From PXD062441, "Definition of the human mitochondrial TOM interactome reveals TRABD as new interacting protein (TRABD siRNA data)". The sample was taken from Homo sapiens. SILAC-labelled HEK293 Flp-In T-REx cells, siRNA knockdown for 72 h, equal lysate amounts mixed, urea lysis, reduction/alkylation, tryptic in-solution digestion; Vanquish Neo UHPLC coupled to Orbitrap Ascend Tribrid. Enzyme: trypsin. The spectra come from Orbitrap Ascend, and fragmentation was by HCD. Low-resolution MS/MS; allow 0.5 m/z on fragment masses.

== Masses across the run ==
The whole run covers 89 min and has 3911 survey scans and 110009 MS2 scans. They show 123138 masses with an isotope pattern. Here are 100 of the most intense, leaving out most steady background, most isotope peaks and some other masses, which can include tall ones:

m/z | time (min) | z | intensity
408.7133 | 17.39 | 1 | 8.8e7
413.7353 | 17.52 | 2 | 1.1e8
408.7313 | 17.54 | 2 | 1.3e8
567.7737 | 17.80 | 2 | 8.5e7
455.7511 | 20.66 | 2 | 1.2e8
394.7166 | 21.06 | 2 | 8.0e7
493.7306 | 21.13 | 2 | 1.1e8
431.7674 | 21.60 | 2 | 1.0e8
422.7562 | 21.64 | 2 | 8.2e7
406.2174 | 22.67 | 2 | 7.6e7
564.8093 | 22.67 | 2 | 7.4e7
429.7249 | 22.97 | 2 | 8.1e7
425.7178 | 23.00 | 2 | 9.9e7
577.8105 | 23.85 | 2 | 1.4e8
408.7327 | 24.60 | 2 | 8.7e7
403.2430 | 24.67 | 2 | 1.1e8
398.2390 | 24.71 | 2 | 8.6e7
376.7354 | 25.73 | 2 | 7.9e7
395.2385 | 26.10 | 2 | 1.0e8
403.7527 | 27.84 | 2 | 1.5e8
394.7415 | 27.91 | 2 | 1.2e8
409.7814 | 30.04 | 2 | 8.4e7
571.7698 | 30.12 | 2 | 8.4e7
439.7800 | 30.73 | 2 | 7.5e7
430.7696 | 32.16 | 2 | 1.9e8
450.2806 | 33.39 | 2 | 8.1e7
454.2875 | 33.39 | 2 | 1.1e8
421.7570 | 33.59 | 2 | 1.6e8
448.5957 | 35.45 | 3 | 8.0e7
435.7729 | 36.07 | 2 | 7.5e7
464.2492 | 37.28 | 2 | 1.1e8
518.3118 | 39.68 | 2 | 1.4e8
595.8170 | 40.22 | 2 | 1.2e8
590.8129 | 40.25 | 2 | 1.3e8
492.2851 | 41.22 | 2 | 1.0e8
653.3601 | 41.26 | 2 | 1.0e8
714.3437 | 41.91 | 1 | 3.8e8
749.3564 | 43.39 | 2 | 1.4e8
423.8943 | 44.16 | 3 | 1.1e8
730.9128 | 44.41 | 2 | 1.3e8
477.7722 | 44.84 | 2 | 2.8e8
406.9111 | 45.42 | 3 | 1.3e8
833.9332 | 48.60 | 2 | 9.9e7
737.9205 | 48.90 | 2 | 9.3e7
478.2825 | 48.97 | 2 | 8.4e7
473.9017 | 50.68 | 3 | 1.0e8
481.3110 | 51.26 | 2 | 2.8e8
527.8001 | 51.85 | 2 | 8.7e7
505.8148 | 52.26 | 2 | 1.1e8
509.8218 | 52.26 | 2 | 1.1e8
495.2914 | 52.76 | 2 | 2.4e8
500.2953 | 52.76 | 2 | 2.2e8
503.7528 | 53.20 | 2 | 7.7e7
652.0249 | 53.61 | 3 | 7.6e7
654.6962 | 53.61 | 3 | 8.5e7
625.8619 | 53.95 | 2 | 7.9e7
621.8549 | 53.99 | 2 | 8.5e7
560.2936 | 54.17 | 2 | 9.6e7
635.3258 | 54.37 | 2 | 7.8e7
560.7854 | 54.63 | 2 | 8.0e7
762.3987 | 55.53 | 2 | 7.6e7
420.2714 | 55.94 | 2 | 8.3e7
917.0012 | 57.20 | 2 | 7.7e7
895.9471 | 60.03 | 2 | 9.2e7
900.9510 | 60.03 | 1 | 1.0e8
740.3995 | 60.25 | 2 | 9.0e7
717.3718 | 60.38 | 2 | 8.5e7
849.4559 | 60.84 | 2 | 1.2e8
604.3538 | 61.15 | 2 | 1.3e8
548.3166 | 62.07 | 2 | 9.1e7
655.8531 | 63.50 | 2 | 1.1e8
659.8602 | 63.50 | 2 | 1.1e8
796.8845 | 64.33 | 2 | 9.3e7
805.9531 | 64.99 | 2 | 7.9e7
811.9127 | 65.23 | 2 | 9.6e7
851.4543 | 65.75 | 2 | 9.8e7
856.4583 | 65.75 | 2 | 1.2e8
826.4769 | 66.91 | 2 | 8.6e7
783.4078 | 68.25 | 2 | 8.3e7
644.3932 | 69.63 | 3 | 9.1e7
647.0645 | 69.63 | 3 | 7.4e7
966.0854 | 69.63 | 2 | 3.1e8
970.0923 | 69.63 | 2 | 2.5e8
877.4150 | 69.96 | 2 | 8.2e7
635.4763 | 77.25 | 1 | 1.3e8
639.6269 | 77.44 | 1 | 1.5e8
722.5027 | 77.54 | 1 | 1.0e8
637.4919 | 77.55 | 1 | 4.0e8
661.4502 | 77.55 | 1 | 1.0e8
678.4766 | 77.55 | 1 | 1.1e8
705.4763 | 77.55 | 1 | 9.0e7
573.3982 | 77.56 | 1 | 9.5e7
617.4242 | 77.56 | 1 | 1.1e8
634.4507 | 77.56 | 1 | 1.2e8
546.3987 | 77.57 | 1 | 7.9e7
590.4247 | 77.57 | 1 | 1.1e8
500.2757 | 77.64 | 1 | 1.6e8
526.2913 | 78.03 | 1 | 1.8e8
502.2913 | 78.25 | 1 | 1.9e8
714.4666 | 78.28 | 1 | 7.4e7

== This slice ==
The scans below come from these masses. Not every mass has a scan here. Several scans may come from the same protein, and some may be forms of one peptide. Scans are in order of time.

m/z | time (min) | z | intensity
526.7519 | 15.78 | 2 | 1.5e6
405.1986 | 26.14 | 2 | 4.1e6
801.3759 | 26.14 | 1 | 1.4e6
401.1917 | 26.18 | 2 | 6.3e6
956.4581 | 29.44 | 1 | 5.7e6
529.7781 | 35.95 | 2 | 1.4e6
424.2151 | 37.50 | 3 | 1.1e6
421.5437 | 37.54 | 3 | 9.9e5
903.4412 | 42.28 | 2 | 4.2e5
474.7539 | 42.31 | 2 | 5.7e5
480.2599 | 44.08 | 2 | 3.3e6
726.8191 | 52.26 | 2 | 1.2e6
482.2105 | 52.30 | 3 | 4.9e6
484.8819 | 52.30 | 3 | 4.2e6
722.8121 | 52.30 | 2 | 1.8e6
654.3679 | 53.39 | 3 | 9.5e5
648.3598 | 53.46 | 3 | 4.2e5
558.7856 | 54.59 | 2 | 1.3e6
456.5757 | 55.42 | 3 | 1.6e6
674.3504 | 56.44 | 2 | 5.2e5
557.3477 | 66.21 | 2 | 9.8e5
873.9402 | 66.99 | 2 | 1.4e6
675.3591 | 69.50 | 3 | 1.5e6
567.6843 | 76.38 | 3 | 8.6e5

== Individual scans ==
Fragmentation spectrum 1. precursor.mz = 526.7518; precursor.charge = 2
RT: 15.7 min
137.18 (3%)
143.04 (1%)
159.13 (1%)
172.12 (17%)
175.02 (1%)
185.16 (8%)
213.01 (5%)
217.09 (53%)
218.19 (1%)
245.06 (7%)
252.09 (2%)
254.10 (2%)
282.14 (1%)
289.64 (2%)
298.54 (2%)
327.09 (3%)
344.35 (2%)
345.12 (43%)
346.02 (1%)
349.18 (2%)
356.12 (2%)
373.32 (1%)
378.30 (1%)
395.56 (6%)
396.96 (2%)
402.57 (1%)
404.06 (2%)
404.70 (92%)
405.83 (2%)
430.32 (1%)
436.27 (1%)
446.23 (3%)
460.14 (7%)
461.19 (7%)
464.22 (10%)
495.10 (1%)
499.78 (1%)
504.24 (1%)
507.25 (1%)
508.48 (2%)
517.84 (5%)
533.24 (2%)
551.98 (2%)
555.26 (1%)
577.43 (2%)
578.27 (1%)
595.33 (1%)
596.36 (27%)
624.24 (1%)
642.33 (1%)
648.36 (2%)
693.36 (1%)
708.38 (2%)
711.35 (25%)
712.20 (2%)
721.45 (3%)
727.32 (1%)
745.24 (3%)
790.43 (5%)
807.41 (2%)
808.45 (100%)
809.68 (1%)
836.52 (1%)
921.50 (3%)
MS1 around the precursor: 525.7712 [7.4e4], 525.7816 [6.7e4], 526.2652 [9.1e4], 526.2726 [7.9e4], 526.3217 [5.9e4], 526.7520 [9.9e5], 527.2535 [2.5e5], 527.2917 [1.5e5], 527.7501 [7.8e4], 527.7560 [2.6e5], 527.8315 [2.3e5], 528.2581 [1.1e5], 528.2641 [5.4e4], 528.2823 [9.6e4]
Possible sequences:
#1 MLPDK[Label:13C(6)15N(2)]DC[Carbamidomethyl]R[Label:13C(6)15N(4)]	secure, 99%
Ion assignments:
- y6, 808.45
- y6^2, 404.70
- a2, 217.09
- y2, 345.12
- y4, 596.36
- y5, 711.35
- y1, 185.16
- y3, 460.14
- b2, 245.06
- y6-H2O, 790.43
- parent-H2O^2, 517.84
- y7, 921.50
- y2-H2O, 327.09
- y5^2, 356.12
- y5 iso1, 712.20

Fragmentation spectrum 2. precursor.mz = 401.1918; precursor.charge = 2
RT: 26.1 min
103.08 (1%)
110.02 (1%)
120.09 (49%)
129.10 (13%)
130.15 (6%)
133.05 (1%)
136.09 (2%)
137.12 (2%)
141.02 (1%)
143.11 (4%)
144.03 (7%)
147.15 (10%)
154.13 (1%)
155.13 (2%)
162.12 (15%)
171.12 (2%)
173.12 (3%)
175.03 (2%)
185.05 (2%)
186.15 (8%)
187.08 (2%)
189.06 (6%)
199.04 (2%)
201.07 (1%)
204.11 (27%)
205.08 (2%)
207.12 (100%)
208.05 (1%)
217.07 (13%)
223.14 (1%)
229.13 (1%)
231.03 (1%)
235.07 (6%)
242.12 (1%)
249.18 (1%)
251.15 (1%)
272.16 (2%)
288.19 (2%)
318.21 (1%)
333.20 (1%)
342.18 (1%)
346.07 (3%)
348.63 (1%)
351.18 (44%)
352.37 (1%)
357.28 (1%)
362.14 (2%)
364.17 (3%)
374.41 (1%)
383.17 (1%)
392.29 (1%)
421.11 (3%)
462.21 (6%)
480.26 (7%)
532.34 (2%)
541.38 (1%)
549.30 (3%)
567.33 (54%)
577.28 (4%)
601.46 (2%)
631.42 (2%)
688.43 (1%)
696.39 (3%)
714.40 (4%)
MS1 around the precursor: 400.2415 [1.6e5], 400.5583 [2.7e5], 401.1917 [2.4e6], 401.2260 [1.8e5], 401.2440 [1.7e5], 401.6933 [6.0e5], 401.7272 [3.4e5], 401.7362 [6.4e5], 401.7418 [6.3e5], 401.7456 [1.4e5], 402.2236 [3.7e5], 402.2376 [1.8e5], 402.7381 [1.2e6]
Possible sequences:
#1 SFSEFGK	secure, 99%
Ion assignments:
- a2, 207.12
- y5, 567.33
- Imm-F, 120.09
- y3, 351.18
- y2, 204.11
- y1-H2O, 129.10
- b2-H2O, 217.07
- y1, 147.15
- y2-H2O, 186.15
- y4, 480.26
- y4-H2O, 462.21
- b2, 235.07
- y6, 714.40
- y5-H2O, 549.30
- y6-H2O, 696.39
- y3 iso1, 352.37

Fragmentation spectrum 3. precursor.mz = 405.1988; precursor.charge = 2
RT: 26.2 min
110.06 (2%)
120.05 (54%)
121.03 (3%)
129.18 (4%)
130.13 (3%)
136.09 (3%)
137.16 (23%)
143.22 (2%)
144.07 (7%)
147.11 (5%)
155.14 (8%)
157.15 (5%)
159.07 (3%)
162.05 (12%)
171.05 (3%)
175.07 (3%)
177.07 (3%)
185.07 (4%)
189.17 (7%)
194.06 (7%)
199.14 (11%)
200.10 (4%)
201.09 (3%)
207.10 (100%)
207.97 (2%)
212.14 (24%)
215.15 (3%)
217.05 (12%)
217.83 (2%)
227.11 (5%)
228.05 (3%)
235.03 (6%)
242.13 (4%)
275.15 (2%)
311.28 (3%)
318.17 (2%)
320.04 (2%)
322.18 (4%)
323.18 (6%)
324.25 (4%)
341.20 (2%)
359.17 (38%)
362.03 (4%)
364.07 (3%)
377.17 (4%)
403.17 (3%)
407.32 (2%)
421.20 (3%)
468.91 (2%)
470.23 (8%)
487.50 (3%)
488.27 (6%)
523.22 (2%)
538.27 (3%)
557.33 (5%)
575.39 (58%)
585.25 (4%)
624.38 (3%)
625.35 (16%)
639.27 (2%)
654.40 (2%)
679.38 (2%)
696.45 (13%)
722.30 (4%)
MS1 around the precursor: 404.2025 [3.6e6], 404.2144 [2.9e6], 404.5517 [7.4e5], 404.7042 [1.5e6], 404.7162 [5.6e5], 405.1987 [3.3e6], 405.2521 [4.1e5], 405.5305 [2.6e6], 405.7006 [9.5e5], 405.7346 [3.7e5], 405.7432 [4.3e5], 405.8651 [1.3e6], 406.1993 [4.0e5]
Compared with scan 2, this peptide measures about 8.01 Da heavier. Recurring here: that scan's b2. Moved by the same mass: scan 2's y1 to 155.14, y2 to 212.14, y3 to 359.17, y4 to 488.27, y5 to 575.39.
Possible sequences:
#1 SFSEFGK[Label:13C(6)15N(2)]	secure, 99%
Ion assignments:
- a2, 207.10
- y5, 575.39
- Imm-F, 120.05
- y3, 359.17
- y2, 212.14
- y1-H2O, 137.16
- b2-H2O, 217.05
- y1, 155.14
- y4-H2O, 470.23
- b2, 235.03
- y4, 488.27
- y5-H2O, 557.33
- b3, 322.18
- y6, 722.30
- y3-H2O, 341.20

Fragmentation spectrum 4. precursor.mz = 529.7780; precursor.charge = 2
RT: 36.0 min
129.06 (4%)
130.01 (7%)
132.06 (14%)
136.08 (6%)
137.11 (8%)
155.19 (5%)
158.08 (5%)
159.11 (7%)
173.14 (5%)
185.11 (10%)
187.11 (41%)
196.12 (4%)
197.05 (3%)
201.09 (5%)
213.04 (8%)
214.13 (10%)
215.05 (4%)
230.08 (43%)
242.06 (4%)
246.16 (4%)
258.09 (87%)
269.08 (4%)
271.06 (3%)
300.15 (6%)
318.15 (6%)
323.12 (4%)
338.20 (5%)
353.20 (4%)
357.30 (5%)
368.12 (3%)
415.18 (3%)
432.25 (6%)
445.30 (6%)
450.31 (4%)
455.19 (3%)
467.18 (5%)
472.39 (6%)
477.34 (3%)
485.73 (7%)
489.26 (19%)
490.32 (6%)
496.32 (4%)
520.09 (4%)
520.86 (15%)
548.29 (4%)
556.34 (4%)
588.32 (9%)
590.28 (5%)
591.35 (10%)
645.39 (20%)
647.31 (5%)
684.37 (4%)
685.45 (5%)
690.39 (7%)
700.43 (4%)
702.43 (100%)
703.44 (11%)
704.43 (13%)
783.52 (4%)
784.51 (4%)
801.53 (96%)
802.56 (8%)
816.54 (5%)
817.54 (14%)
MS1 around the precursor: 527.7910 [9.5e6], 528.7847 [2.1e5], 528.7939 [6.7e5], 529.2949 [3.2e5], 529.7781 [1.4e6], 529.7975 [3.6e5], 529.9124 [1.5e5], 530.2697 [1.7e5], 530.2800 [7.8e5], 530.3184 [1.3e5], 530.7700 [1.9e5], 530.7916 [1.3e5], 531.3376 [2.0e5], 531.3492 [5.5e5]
Possible sequences:
#1 AWVGGVGNYK[Label:13C(6)15N(2)]	secure, 99%
Ion assignments:
- y7, 702.43
- y8, 801.53
- b2, 258.09
- a2, 230.08
- y6, 645.39
- y4, 489.26
- parent-H2O^2, 520.86
- y7 iso1, 703.44
- y5, 588.32
- y1-H2O, 137.11
- y8 iso1, 802.56
- Imm-W, 159.11
- y2, 318.15
- y3, 432.25
- y4 iso1, 490.32
- y2-H2O, 300.15
- Imm-Y, 136.08
- y7-NH3, 685.45
- y1, 155.19
- b3, 357.30
- y7-H2O, 684.37
- y3-NH3, 415.18

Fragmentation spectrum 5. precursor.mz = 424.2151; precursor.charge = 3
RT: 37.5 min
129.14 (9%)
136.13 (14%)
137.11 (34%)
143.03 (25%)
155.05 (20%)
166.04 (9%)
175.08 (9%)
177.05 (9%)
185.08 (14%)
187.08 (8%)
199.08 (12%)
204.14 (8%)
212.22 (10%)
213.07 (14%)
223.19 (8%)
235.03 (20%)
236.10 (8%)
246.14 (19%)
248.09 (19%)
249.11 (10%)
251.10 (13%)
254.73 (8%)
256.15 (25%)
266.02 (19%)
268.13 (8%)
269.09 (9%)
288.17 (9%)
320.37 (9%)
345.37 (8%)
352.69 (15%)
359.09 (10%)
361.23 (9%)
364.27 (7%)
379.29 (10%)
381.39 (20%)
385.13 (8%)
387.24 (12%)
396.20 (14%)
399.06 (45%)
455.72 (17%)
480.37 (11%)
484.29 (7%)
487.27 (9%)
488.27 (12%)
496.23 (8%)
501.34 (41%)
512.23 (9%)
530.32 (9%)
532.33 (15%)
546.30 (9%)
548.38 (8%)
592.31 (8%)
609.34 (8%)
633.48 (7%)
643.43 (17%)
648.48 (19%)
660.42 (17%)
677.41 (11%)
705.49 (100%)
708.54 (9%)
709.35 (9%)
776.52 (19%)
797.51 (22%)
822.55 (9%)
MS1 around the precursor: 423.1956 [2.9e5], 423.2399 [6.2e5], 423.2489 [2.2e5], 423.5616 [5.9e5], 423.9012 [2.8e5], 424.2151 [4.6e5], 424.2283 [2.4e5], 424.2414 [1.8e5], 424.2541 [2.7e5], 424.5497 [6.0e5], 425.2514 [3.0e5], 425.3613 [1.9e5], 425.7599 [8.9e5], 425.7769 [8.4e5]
Possible sequences:
#1 SC[Carbamidomethyl]LLHQFTEK[Label:13C(6)15N(2)]	secure, 99%
Ion assignments:
- y6^2, 399.06
- y1-H2O, 137.11
- y6, 797.51
- y1, 155.05
- b2, 248.09
- y5, 660.42
- y7^2, 455.72
- y4, 532.33
- b3, 361.23
- y8^2, 512.23
- y3, 385.13
- y9^2, 592.31

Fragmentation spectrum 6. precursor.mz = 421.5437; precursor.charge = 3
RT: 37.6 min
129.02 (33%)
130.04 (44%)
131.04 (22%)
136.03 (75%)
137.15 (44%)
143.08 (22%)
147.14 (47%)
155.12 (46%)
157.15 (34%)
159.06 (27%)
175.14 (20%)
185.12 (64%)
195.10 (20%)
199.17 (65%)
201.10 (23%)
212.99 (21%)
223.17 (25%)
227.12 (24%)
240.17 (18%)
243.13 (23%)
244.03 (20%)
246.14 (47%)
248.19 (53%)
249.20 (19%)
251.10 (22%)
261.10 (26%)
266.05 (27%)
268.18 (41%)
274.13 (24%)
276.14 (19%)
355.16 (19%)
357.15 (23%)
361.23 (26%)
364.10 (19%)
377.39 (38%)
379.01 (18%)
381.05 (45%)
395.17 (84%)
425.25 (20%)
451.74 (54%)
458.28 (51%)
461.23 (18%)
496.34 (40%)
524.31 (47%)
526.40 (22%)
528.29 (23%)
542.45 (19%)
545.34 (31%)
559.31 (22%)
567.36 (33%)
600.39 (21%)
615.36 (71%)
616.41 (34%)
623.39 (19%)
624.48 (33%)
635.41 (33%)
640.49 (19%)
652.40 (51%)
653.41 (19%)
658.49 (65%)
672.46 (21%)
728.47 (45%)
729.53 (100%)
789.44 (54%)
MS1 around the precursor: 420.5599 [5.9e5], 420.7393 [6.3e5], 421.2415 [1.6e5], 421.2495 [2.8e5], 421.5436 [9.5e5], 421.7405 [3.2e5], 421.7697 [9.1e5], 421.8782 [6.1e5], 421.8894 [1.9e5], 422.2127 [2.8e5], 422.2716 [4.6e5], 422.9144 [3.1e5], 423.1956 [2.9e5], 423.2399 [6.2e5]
Compared with scan 5, this peptide measures about 8.01 Da lighter. The peaks in common include scan 5's b2 and b3. Shifted by that mass: that scan's y1 to 147.14, y3 to 377.39, y4 to 524.31, y5 to 652.40, y6 to 789.44.
Possible sequences:
#1 SC[Carbamidomethyl]LLHQFTEK	secure, 99%
Ion assignments:
- y6^2, 395.17
- y7^2, 451.74
- y6, 789.44
- b2, 248.19
- y5, 652.40
- y4, 524.31
- y1, 147.14
- y3, 377.39
- b3, 361.23
- y5 iso1, 653.41
- y2, 276.14

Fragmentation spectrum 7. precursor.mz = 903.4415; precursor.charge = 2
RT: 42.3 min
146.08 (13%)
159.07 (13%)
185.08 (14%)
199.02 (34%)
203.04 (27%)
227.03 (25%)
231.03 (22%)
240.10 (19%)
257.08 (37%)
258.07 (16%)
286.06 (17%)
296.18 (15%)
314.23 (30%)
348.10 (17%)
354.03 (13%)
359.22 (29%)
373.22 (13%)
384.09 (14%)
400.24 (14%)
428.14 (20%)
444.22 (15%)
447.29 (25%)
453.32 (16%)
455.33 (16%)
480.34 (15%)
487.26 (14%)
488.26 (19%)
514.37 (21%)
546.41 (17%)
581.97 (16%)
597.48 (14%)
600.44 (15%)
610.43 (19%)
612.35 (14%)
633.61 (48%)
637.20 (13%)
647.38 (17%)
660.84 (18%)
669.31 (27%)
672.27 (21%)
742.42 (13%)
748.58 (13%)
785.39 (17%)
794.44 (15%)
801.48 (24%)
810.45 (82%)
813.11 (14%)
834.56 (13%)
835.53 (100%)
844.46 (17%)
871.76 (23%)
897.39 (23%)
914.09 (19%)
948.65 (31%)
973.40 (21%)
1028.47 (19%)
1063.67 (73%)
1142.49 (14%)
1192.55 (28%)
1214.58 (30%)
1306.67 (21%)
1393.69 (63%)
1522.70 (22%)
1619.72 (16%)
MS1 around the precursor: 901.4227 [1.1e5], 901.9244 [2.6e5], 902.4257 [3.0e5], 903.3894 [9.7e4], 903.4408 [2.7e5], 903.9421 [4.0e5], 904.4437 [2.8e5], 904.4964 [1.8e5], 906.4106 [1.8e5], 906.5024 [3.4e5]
Possible sequences:
#1 VSPESNEDISTTVVYR[Label:13C(6)15N(4)]	secure, 99%
Ion assignments:
- y7, 835.53
- y14^2, 810.45
- y9, 1063.67
- y12, 1393.69
- y8, 948.65
- y10, 1192.55
- y3, 447.29
- y13, 1522.70
- y11, 1306.67
- y5, 647.38
- y4, 546.41
- y2, 348.10
- y14, 1619.72
- y1, 185.08
- b11-NH3, 1142.49
- y6, 748.58
- a2, 159.07

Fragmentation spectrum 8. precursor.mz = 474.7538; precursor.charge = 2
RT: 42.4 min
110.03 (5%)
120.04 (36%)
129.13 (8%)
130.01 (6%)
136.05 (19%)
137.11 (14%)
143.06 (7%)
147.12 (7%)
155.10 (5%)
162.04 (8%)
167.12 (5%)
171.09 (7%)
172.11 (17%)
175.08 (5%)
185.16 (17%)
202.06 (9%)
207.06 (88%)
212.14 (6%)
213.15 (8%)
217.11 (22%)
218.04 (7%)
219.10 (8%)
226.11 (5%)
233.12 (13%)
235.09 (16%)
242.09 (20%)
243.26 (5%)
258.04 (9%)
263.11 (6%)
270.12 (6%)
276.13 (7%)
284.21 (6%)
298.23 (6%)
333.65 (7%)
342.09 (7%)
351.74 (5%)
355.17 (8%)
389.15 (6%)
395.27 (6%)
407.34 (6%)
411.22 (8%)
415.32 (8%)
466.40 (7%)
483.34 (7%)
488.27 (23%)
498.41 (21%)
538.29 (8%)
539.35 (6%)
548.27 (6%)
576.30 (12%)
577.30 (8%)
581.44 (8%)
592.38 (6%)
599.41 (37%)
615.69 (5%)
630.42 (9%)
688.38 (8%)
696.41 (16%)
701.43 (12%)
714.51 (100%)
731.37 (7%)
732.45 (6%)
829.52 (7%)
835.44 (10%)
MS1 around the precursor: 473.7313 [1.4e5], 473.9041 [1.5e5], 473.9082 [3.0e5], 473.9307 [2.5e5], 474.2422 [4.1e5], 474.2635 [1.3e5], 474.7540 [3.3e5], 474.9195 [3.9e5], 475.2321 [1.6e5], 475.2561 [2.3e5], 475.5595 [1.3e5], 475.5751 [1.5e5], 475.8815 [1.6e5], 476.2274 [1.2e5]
Possible sequences:
#1 SFDTSLIR[Label:13C(6)15N(4)]	secure, 99%
Ion assignments:
- y6, 714.51
- a2, 207.06
- y5, 599.41
- Imm-F, 120.04
- b2-H2O, 217.11
- y4, 498.41
- y1, 185.16
- y6-H2O, 696.41
- b2, 235.09
- y5-H2O, 581.44
- b5, 538.29
- y3, 411.22
- y2, 298.23
- y1-H2O, 167.12

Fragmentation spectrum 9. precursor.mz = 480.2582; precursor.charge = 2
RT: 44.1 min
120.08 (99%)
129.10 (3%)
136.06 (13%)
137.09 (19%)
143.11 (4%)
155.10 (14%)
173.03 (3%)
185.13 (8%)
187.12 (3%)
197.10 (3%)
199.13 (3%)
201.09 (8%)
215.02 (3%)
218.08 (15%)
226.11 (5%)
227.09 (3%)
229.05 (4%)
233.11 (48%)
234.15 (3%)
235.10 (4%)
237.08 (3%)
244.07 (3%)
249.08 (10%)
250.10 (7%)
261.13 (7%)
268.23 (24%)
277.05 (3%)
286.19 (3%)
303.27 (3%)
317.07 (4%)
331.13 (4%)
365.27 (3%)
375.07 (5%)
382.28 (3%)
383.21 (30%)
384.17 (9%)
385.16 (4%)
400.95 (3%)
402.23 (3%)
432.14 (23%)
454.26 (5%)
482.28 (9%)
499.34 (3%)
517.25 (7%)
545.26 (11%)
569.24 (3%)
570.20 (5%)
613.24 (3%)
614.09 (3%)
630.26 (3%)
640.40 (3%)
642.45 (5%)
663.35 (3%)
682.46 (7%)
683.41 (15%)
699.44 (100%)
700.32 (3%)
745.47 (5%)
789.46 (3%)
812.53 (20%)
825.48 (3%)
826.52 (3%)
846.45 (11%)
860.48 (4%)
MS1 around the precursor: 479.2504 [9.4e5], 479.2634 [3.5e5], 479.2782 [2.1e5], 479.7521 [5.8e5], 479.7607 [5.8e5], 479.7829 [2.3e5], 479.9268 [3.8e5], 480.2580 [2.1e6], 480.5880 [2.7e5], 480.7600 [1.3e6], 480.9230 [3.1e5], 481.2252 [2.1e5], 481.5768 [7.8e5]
Possible sequences:
#1 FLGC[Carbamidomethyl]VDIK[Label:13C(6)15N(2)]	secure, 99%
Ion assignments:
- y6, 699.44
- a2, 233.11
- y3, 383.21
- y2, 268.23
- y7, 812.53
- y1-H2O, 137.09
- y1, 155.10
- y4, 482.28
- y3 iso1, 384.17
- b2, 261.13
- y3-H2O, 365.27
- y6 iso1, 700.32

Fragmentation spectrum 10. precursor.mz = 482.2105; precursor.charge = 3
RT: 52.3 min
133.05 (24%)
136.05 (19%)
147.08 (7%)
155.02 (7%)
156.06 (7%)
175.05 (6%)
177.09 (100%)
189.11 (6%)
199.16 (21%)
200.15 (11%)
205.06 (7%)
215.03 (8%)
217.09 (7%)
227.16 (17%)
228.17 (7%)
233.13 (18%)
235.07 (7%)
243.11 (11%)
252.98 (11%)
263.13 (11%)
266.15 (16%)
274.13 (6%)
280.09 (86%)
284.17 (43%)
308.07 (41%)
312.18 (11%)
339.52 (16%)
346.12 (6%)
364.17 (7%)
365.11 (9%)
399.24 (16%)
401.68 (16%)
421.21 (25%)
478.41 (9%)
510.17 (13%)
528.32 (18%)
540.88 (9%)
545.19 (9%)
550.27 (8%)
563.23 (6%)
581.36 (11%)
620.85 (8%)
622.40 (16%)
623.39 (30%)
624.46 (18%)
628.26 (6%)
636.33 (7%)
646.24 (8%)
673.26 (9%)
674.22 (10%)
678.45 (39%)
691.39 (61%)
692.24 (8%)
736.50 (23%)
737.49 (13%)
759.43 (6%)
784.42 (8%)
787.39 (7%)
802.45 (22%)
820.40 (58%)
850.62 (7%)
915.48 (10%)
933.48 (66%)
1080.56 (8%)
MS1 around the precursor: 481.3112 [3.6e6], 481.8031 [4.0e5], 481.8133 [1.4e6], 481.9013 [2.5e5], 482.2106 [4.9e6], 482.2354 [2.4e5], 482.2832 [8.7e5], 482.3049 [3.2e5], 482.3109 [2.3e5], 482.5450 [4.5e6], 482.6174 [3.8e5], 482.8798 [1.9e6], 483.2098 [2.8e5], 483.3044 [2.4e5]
Possible sequences:
#1 GFC[Carbamidomethyl]FLEYEDHK	secure, 99%
Ion assignments:
- a2, 177.09
- y7, 933.48
- y5, 691.39
- y6, 820.40
- y2, 284.17
- Imm-Y, 136.05
- y4, 528.32
- y6-H2O^2, 401.68
- y3, 399.24
- y2-H2O, 266.15
- y7^3, 312.18
- b9^2, 581.36
- y7-H2O, 915.48
- b3, 365.11
- y8^2, 540.88
- y5 iso1, 692.24
- y8, 1080.56
- y9^2, 620.85
- y1, 147.08
- b2, 205.06
- y5^2, 346.12
- y6^3, 274.13

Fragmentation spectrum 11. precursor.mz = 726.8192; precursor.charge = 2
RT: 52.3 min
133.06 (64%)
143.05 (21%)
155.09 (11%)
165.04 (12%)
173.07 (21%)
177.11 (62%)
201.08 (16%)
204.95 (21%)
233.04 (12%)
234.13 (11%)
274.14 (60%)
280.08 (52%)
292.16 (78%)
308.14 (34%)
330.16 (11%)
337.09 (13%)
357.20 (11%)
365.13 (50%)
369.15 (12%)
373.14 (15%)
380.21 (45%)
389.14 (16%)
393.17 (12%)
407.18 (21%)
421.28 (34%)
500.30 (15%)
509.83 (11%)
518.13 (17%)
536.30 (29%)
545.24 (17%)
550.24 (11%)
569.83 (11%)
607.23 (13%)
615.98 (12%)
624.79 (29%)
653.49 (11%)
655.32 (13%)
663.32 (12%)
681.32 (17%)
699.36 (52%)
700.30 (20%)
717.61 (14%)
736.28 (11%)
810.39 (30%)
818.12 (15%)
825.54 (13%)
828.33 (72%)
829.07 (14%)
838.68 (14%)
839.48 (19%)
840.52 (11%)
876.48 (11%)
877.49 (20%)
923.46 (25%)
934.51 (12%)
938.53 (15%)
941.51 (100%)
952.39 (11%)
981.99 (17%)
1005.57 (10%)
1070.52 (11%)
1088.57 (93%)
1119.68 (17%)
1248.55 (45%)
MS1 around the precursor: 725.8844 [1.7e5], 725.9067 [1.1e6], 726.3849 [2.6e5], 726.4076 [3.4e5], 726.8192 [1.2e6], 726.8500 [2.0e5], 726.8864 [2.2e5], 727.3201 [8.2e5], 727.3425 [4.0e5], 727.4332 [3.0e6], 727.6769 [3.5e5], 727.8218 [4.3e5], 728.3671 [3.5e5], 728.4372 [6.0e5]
Relative to scan 10, this peptide measures about 8.01 Da heavier. Recurring here: that scan's b3. Moved by the same mass: scan 10's y1 to 155.09, y2 to 292.16, y3 to 407.18, y4 to 536.30, y5 to 699.36.
Possible sequences:
#1 GFC[Carbamidomethyl]FLEYEDHK[Label:13C(6)15N(2)]	secure, 99%
Ion assignments:
- y7, 941.51
- y8, 1088.57
- y2, 292.16
- y6, 828.33
- a2, 177.11
- y2-H2O, 274.14
- y5, 699.36
- b3, 365.13
- y9, 1248.55
- y4, 536.30
- y9^2, 624.79
- y7-H2O, 923.46
- y3, 407.18
- y5 iso1, 700.30
- y5-H2O, 681.32
- a3, 337.09
- b5-H2O, 607.23
- b6-H2O, 736.28
- y8-H2O, 1070.52
- y1, 155.09

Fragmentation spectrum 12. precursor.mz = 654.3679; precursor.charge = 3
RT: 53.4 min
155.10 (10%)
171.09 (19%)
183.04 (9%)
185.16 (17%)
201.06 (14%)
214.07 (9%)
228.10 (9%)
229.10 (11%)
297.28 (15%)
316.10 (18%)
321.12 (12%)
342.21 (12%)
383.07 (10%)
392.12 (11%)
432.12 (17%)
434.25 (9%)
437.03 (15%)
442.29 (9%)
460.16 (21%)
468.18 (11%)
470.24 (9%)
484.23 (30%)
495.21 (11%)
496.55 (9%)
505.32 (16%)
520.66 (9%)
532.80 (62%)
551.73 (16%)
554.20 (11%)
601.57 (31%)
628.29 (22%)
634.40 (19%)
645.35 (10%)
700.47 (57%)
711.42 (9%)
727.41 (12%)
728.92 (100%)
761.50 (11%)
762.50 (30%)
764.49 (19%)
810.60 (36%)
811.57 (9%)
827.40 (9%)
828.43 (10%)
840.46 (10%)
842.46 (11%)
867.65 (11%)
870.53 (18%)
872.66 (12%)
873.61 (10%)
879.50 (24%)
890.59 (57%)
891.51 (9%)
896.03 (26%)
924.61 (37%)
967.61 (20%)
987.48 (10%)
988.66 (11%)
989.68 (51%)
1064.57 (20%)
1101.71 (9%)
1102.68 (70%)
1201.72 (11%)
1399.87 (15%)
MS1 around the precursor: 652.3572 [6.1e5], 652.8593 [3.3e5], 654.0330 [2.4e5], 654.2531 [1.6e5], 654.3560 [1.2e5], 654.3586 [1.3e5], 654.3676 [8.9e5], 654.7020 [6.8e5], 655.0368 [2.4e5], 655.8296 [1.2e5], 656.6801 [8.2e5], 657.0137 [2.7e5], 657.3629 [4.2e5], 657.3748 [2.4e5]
Possible sequences:
#1 LGGNYGPTVLVQQEALK[Label:13C(6)15N(2)]R[Label:13C(6)15N(4)]	secure, 99%
Ion assignments:
- b14^2 or y13^2, 728.92
- y9, 1102.68
- y12^2, 700.47
- y7, 890.59
- y8, 989.68
- y17^2, 924.61
- y14^2, 810.60
- y10^2, 601.57
- y6, 762.50
- y16^2, 896.03
- b2, 171.09
- b15^2, 764.49
- y5, 634.40
- y1, 185.16
- b5 or y4, 505.32
- y9^2, 551.73
- y12, 1399.87
- b4, 342.21
- b9-NH3, 842.46
- y10, 1201.72
- y15^2, 867.65
- y7 iso1, 891.51
- y3, 434.25
- b3, 228.10

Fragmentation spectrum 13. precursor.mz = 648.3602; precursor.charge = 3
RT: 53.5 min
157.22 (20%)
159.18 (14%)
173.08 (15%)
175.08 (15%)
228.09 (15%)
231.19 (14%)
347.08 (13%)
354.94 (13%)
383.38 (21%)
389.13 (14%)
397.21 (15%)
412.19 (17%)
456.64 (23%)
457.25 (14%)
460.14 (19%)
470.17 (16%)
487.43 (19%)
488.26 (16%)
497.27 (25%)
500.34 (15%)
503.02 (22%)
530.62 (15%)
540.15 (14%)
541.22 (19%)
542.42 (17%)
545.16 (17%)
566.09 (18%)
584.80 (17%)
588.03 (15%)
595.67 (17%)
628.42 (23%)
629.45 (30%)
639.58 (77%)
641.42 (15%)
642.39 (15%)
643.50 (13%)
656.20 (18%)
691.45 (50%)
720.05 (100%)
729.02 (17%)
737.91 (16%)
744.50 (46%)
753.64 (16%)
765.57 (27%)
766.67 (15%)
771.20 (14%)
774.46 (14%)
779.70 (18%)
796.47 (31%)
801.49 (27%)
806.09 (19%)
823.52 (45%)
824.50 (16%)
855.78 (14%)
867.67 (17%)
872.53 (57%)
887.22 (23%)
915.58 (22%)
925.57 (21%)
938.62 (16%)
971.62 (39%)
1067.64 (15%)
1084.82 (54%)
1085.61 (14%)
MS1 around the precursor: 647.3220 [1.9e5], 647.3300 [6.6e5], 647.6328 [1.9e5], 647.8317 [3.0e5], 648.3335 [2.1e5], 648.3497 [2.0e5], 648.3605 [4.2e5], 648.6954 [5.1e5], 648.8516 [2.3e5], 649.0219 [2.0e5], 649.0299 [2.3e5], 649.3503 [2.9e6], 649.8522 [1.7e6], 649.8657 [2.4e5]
Relative to scan 12, the neutral mass is about 18.02 Da lighter. Recurring here: scan 12's b3. Shifted by that mass, divided by the ion's charge: that scan's y6 to 744.50, y7 to 872.53, y8 to 971.62, y9 to 1084.82, y12^2 to 691.45.
Possible sequences:
#1 LGGNYGPTVLVQQEALKR	secure, 99%
Ion assignments:
- y13^2, 720.05
- y7, 872.53
- y9, 1084.82
- y12^2, 691.45
- y6, 744.50
- y8, 971.62
- y14^2, 801.49
- y16^2, 887.22
- y17^2, 915.58
- y4, 487.43
- b14^2, 729.02
- y1, 175.08
- b3, 228.09
- y9-NH3, 1067.64

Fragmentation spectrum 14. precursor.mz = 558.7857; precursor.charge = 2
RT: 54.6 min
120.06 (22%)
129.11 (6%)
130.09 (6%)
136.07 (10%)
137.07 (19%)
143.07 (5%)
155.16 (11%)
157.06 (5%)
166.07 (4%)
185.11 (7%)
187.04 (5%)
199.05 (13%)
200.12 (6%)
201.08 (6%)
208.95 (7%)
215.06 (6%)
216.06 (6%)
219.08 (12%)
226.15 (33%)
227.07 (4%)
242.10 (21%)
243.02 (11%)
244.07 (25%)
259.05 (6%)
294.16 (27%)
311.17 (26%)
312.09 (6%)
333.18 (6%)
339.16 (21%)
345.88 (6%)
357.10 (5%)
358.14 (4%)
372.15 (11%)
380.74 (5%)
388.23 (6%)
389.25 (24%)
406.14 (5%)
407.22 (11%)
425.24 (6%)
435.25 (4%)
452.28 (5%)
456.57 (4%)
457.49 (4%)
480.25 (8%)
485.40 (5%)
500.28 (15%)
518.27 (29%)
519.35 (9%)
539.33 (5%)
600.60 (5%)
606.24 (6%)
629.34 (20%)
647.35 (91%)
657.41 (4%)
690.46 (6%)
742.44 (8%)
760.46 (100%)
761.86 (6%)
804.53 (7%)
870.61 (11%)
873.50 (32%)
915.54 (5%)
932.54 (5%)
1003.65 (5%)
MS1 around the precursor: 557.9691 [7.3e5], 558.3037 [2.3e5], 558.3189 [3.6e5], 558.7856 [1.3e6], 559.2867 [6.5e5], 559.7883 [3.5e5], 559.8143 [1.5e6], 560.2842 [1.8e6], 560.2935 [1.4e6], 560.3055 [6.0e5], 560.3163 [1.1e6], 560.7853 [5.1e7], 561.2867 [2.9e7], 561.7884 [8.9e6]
Possible sequences:
#1 ENILEEFSK[Label:13C(6)15N(2)]	secure, 99%
Ion assignments:
- y6, 760.46
- y5, 647.35
- b2-H2O, 226.15
- y7, 873.50
- y4, 518.27
- b2, 244.07
- y3, 389.25
- Imm-F, 120.06
- b3-H2O, 339.16
- y2, 242.10
- y5-H2O, 629.34
- y1-H2O, 137.07
- y4-H2O, 500.28
- y1, 155.16
- y4 iso1, 519.35
- y6-H2O, 742.44
- b4-H2O, 452.28
- b3, 357.10
- y6^2, 380.74

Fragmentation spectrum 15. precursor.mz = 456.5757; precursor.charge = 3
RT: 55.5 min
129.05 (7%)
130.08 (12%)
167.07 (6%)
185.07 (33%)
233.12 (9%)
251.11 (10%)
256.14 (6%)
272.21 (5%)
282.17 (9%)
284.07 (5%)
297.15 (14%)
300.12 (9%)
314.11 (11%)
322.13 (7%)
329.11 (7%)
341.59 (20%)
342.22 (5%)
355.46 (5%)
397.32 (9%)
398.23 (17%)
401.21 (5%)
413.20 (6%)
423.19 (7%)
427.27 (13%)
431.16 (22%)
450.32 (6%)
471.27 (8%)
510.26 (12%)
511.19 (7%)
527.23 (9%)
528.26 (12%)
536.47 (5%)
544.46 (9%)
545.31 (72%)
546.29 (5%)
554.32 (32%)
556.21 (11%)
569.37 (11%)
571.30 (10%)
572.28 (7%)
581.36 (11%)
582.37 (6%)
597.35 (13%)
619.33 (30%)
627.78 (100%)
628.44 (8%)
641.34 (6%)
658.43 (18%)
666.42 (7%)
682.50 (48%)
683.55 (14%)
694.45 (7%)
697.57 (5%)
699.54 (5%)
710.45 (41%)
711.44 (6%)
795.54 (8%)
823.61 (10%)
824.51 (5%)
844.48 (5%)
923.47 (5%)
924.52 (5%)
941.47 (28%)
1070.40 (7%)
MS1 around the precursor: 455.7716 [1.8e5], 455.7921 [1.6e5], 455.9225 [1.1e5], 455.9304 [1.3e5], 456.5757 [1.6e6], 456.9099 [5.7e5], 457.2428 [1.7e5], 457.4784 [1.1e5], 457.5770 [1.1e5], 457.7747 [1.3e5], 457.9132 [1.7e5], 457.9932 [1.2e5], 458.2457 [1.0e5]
Possible sequences:
#1 LFR[Label:13C(6)15N(4)]PWLNMDR[Label:13C(6)15N(4)]	secure, 99%
Ion assignments:
- y9^2, 627.78
- y4, 545.31
- b5, 710.45
- y1, 185.07
- y8^2, 554.32
- y7, 941.47
- y3, 431.16
- y5, 658.43
- b3, 427.27
- y4-NH3, 528.26
- b6, 823.61
- y2, 300.12
- a2, 233.12
- y2-H2O, 282.17
- y4-H2O, 527.23
- y7^2, 471.27
- y1-H2O, 167.07
- y5-NH3, 641.34
- b5 iso1, 711.44
- y7-H2O, 923.47
- y6, 844.48
- b6 iso1, 824.51
- y4 iso1, 546.29

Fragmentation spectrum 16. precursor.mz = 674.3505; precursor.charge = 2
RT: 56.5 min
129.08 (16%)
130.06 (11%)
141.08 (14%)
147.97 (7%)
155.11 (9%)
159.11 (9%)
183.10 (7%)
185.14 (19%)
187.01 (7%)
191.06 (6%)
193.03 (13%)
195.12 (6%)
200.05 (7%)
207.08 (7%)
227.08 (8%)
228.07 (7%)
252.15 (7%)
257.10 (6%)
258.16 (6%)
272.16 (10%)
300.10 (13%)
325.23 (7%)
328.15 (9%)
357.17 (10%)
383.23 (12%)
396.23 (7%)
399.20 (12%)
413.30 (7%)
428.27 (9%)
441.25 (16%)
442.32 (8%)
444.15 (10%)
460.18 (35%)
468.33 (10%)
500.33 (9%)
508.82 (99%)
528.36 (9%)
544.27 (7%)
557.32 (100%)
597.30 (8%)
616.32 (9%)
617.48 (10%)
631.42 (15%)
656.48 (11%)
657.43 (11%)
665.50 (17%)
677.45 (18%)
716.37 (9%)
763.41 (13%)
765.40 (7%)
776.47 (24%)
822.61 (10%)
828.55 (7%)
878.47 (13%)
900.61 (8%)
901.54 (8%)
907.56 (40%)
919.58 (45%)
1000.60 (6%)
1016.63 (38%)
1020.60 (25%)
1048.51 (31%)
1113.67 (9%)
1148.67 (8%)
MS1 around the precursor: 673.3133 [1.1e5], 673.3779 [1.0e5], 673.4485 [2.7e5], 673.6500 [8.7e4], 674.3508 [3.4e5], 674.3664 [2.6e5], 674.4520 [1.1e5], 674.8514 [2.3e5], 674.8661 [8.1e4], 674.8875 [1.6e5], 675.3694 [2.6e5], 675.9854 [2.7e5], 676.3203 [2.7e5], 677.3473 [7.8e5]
Possible sequences:
#1 GAAGALMVYDITR[Label:13C(6)15N(4)]	secure, 99%
Ion assignments:
- y7, 907.56
- y8, 1020.60
- y6, 776.47
- y1, 185.14
- y5, 677.45
- parent-H2O^2, 665.50
- b6, 441.25
- b2, 129.08
- a5, 300.10
- y3, 399.20
- b5, 328.15
- y10, 1148.67
- b3-NH3, 183.10
- a6, 413.30
- a7, 544.27
- b3, 200.05
- b4, 257.10

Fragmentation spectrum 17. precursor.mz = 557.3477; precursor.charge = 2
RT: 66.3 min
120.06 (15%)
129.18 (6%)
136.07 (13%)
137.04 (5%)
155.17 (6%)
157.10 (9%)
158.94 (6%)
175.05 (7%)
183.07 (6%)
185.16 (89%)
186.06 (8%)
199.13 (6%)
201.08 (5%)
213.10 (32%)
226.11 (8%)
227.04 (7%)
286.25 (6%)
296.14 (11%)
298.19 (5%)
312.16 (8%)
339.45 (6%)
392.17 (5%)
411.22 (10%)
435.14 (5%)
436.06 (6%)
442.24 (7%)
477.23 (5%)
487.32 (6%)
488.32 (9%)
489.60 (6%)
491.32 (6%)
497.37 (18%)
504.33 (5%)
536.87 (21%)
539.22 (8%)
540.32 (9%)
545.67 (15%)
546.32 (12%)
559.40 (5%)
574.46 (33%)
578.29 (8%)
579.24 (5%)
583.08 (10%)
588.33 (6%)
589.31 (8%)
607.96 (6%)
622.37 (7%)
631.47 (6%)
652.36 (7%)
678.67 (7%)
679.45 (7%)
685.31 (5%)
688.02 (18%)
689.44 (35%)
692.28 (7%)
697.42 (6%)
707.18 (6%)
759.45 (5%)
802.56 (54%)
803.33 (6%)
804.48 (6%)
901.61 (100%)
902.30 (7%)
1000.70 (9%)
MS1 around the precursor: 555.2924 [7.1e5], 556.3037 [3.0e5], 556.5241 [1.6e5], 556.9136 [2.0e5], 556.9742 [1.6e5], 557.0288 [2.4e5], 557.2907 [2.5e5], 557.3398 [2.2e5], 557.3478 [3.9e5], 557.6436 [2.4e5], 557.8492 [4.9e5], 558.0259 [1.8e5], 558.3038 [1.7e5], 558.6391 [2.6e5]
Possible sequences:
#1 LVVLDYIIR[Label:13C(6)15N(4)]	secure, 99%
Ion assignments:
- y7, 901.61
- y1 or a2, 185.16
- y6, 802.56
- y5, 689.44
- y4, 574.46
- b2, 213.10
- Imm-Y, 136.07
- y3, 411.22
- y8, 1000.70
- b5, 540.32
- b3, 312.16
- b6-H2O, 685.31
- y2, 298.19

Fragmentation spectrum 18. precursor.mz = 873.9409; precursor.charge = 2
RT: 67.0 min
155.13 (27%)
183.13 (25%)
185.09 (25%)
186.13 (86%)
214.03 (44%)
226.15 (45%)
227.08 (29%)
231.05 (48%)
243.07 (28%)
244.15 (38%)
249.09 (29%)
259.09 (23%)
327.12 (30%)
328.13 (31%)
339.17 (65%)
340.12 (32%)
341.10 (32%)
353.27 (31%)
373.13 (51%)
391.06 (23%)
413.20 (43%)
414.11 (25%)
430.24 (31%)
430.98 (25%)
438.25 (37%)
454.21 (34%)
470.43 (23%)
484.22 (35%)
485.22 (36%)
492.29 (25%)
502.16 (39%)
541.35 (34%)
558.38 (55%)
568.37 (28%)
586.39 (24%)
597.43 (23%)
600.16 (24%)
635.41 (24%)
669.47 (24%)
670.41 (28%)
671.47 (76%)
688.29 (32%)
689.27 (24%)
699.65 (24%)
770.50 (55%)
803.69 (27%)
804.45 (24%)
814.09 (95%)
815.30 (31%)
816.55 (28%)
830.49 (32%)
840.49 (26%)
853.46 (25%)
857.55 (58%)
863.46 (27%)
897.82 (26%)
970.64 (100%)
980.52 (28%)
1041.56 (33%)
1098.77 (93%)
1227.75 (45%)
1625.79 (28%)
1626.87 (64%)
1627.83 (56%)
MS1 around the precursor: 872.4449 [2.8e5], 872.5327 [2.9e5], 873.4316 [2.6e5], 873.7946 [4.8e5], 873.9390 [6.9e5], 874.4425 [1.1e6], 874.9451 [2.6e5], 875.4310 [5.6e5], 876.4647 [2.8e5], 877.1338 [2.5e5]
Possible sequences:
#1 EFNEEGALSVLQQFK[Label:13C(6)15N(2)]	secure, 98%
Ion assignments:
- y8, 970.64
- y10, 1098.77
- y5, 671.47
- y7, 857.55
- y4, 558.38
- y6, 770.50
- b3-H2O, 373.13
- y11, 1227.75
- b4-H2O, 502.16
- y9, 1041.56
- b6-H2O, 688.29
- y3, 430.24
- a2, 249.09
- y1, 155.13
- y7-NH3, 840.49
- a4, 492.29
- b2-H2O, 259.09

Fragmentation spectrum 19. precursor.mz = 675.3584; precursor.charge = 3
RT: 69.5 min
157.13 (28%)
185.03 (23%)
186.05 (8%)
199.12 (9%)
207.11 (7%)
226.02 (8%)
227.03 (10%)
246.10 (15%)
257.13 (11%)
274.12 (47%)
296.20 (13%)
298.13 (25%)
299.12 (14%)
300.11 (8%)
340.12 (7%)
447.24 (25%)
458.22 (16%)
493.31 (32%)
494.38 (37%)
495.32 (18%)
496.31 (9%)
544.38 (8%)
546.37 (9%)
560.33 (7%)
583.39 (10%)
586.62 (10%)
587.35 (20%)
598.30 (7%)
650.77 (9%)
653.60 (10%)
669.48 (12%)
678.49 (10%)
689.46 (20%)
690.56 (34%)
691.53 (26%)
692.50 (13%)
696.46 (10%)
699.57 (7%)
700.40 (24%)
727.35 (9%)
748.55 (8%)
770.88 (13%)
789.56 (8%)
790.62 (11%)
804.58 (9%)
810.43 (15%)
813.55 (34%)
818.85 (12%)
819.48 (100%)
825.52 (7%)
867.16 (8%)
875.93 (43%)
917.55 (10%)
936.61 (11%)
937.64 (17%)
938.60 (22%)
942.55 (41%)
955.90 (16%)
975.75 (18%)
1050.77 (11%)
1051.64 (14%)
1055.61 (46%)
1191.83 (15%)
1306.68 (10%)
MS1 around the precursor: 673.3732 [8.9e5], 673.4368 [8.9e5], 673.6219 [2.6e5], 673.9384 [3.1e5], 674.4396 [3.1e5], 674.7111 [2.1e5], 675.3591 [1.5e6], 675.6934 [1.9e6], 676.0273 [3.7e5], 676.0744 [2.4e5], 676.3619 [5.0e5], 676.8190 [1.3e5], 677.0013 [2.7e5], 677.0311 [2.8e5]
Possible sequences:
#1 LC[Carbamidomethyl]LPSFDK[Label:13C(6)15N(2)]LELLEC[Carbamidomethyl]IR[Label:13C(6)15N(4)]	secure, 99%
Ion assignments:
- y13^2, 819.48
- b2, 274.12
- y8, 1055.61
- y14^2, 875.93
- y7, 942.55
- y6, 813.55
- y2, 298.13
- y5, 700.40
- y1, 185.03
- y4, 587.35
- y3, 458.22
- y15^2, 955.90
- a2, 246.10
- y9, 1191.83
- y13-H2O^2, 810.43
- y12^2, 770.88
- parent-H2O^3, 669.48
- y10 or b11-H2O, 1306.68
- y11^2, 727.35
- y14-H2O^2, 867.16

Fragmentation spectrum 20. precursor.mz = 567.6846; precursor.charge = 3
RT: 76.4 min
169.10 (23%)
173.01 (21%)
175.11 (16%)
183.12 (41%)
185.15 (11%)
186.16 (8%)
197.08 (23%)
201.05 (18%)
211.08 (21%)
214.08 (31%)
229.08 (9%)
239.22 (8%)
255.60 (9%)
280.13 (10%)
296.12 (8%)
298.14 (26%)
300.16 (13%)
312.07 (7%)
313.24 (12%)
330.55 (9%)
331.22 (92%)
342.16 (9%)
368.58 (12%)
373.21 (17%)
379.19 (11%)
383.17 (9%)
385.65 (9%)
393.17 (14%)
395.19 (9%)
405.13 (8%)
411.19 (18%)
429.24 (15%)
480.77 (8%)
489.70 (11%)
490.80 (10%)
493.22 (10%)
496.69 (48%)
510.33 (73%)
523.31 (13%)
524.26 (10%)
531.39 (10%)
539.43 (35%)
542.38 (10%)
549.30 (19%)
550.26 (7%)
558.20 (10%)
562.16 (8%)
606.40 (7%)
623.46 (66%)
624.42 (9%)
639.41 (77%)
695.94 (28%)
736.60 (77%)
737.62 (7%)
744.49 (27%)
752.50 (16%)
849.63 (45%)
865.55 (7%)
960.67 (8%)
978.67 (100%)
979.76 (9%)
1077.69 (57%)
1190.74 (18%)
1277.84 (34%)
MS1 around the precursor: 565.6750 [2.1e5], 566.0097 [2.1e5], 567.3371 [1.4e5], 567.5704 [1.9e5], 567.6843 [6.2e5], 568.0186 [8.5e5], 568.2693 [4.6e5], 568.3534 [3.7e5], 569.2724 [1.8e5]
Possible sequences:
#1 VNPLSLVEIILHVVR	secure, 99%
Ion assignments:
- y8, 978.67
- y11^2, 639.41
- y6, 736.60
- y4, 510.33
- y5, 623.46
- y9, 1077.69
- y13^3, 496.69
- y7, 849.63
- y9^2, 539.43
- y11, 1277.84
- b2, 214.08
- y12^2, 695.94
- y13^2, 744.49
- b2-NH3, 197.08
- y10, 1190.74
- y3, 373.21
- y1, 175.11
- y8^2, 489.70
- b5-H2O or y4-NH3, 493.22
- y8 iso1, 979.76
- y8-H2O, 960.67
- y5^2, 312.07
- y6 iso1, 737.62

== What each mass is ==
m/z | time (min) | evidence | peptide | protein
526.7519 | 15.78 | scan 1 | MLPDK[Label:13C(6)15N(2)]DC[Carbamidomethyl]R[Label:13C(6)15N(4)] | CFL1
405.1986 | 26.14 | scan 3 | SFSEFGK[Label:13C(6)15N(2)] | HNRNPR
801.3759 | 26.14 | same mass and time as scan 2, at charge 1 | SFSEFGK | HNRNPR
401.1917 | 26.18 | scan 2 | SFSEFGK | HNRNPR
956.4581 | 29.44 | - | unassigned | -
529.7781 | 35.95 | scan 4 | AWVGGVGNYK[Label:13C(6)15N(2)] | BCAT2
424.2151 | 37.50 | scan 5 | SC[Carbamidomethyl]LLHQFTEK[Label:13C(6)15N(2)] | RAB14
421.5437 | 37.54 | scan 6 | SC[Carbamidomethyl]LLHQFTEK | RAB14
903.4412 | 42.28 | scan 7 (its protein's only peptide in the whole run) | VSPESNEDISTTVVYR[Label:13C(6)15N(4)] | GLS (rests on one peptide)
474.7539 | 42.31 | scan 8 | SFDTSLIR[Label:13C(6)15N(4)] | ATP6AP2
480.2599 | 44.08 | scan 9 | FLGC[Carbamidomethyl]VDIK[Label:13C(6)15N(2)] | PSMD13
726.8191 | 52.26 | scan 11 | GFC[Carbamidomethyl]FLEYEDHK[Label:13C(6)15N(2)] | HNRNPR (or a close relative)
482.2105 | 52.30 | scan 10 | GFC[Carbamidomethyl]FLEYEDHK | HNRNPR (or a close relative)
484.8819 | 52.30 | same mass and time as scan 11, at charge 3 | GFC[Carbamidomethyl]FLEYEDHK[Label:13C(6)15N(2)] | HNRNPR (or a close relative)
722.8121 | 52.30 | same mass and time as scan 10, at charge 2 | GFC[Carbamidomethyl]FLEYEDHK | HNRNPR (or a close relative)
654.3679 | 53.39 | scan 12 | LGGNYGPTVLVQQEALK[Label:13C(6)15N(2)]R[Label:13C(6)15N(4)] | BCAT2
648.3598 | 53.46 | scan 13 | LGGNYGPTVLVQQEALKR | BCAT2
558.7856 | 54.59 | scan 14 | ENILEEFSK[Label:13C(6)15N(2)] | HNRNPR
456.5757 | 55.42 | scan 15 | LFR[Label:13C(6)15N(4)]PWLNMDR[Label:13C(6)15N(4)] | BCAT2
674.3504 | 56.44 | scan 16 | GAAGALMVYDITR[Label:13C(6)15N(4)] | RAB14
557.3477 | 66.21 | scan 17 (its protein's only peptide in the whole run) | LVVLDYIIR[Label:13C(6)15N(4)] | PI4K2A (rests on one peptide)
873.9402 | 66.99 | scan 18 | EFNEEGALSVLQQFK[Label:13C(6)15N(2)] | HNRNPR
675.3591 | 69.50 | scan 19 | LC[Carbamidomethyl]LPSFDK[Label:13C(6)15N(2)]LELLEC[Carbamidomethyl]IR[Label:13C(6)15N(4)] | BCAT2
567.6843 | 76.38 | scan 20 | VNPLSLVEIILHVVR | PSMD13

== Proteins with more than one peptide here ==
- Scans 2, 3, 10, 11, 14 and 18: 4 peptides of Heterogeneous nuclear ribonucleoprotein R (HNRNPR, O43390). These scans cover residues 70-84, 260-268, 290-300 and 360-366 of its 633 residues. 1 of the peptides could also come from a close relative.
- Scans 4, 12, 13, 15 and 19: 4 peptides of Branched-chain-amino-acid aminotransferase, mitochondrial (BCAT2, O15382). These scans cover residues 117-126, 134-149 and 220-247 of its 392 residues.
- Scans 5, 6 and 16: 2 peptides of Ras-related protein Rab-14 (RAB14, P61106). These scans cover residues 25-34 and 83-95 of its 215 residues.
- Scans 9 and 20: 2 peptides of 26S proteasome non-ATPase regulatory subunit 13 (PSMD13, Q9UNM6). These scans cover residues 71-85 and 179-186 of its 376 residues.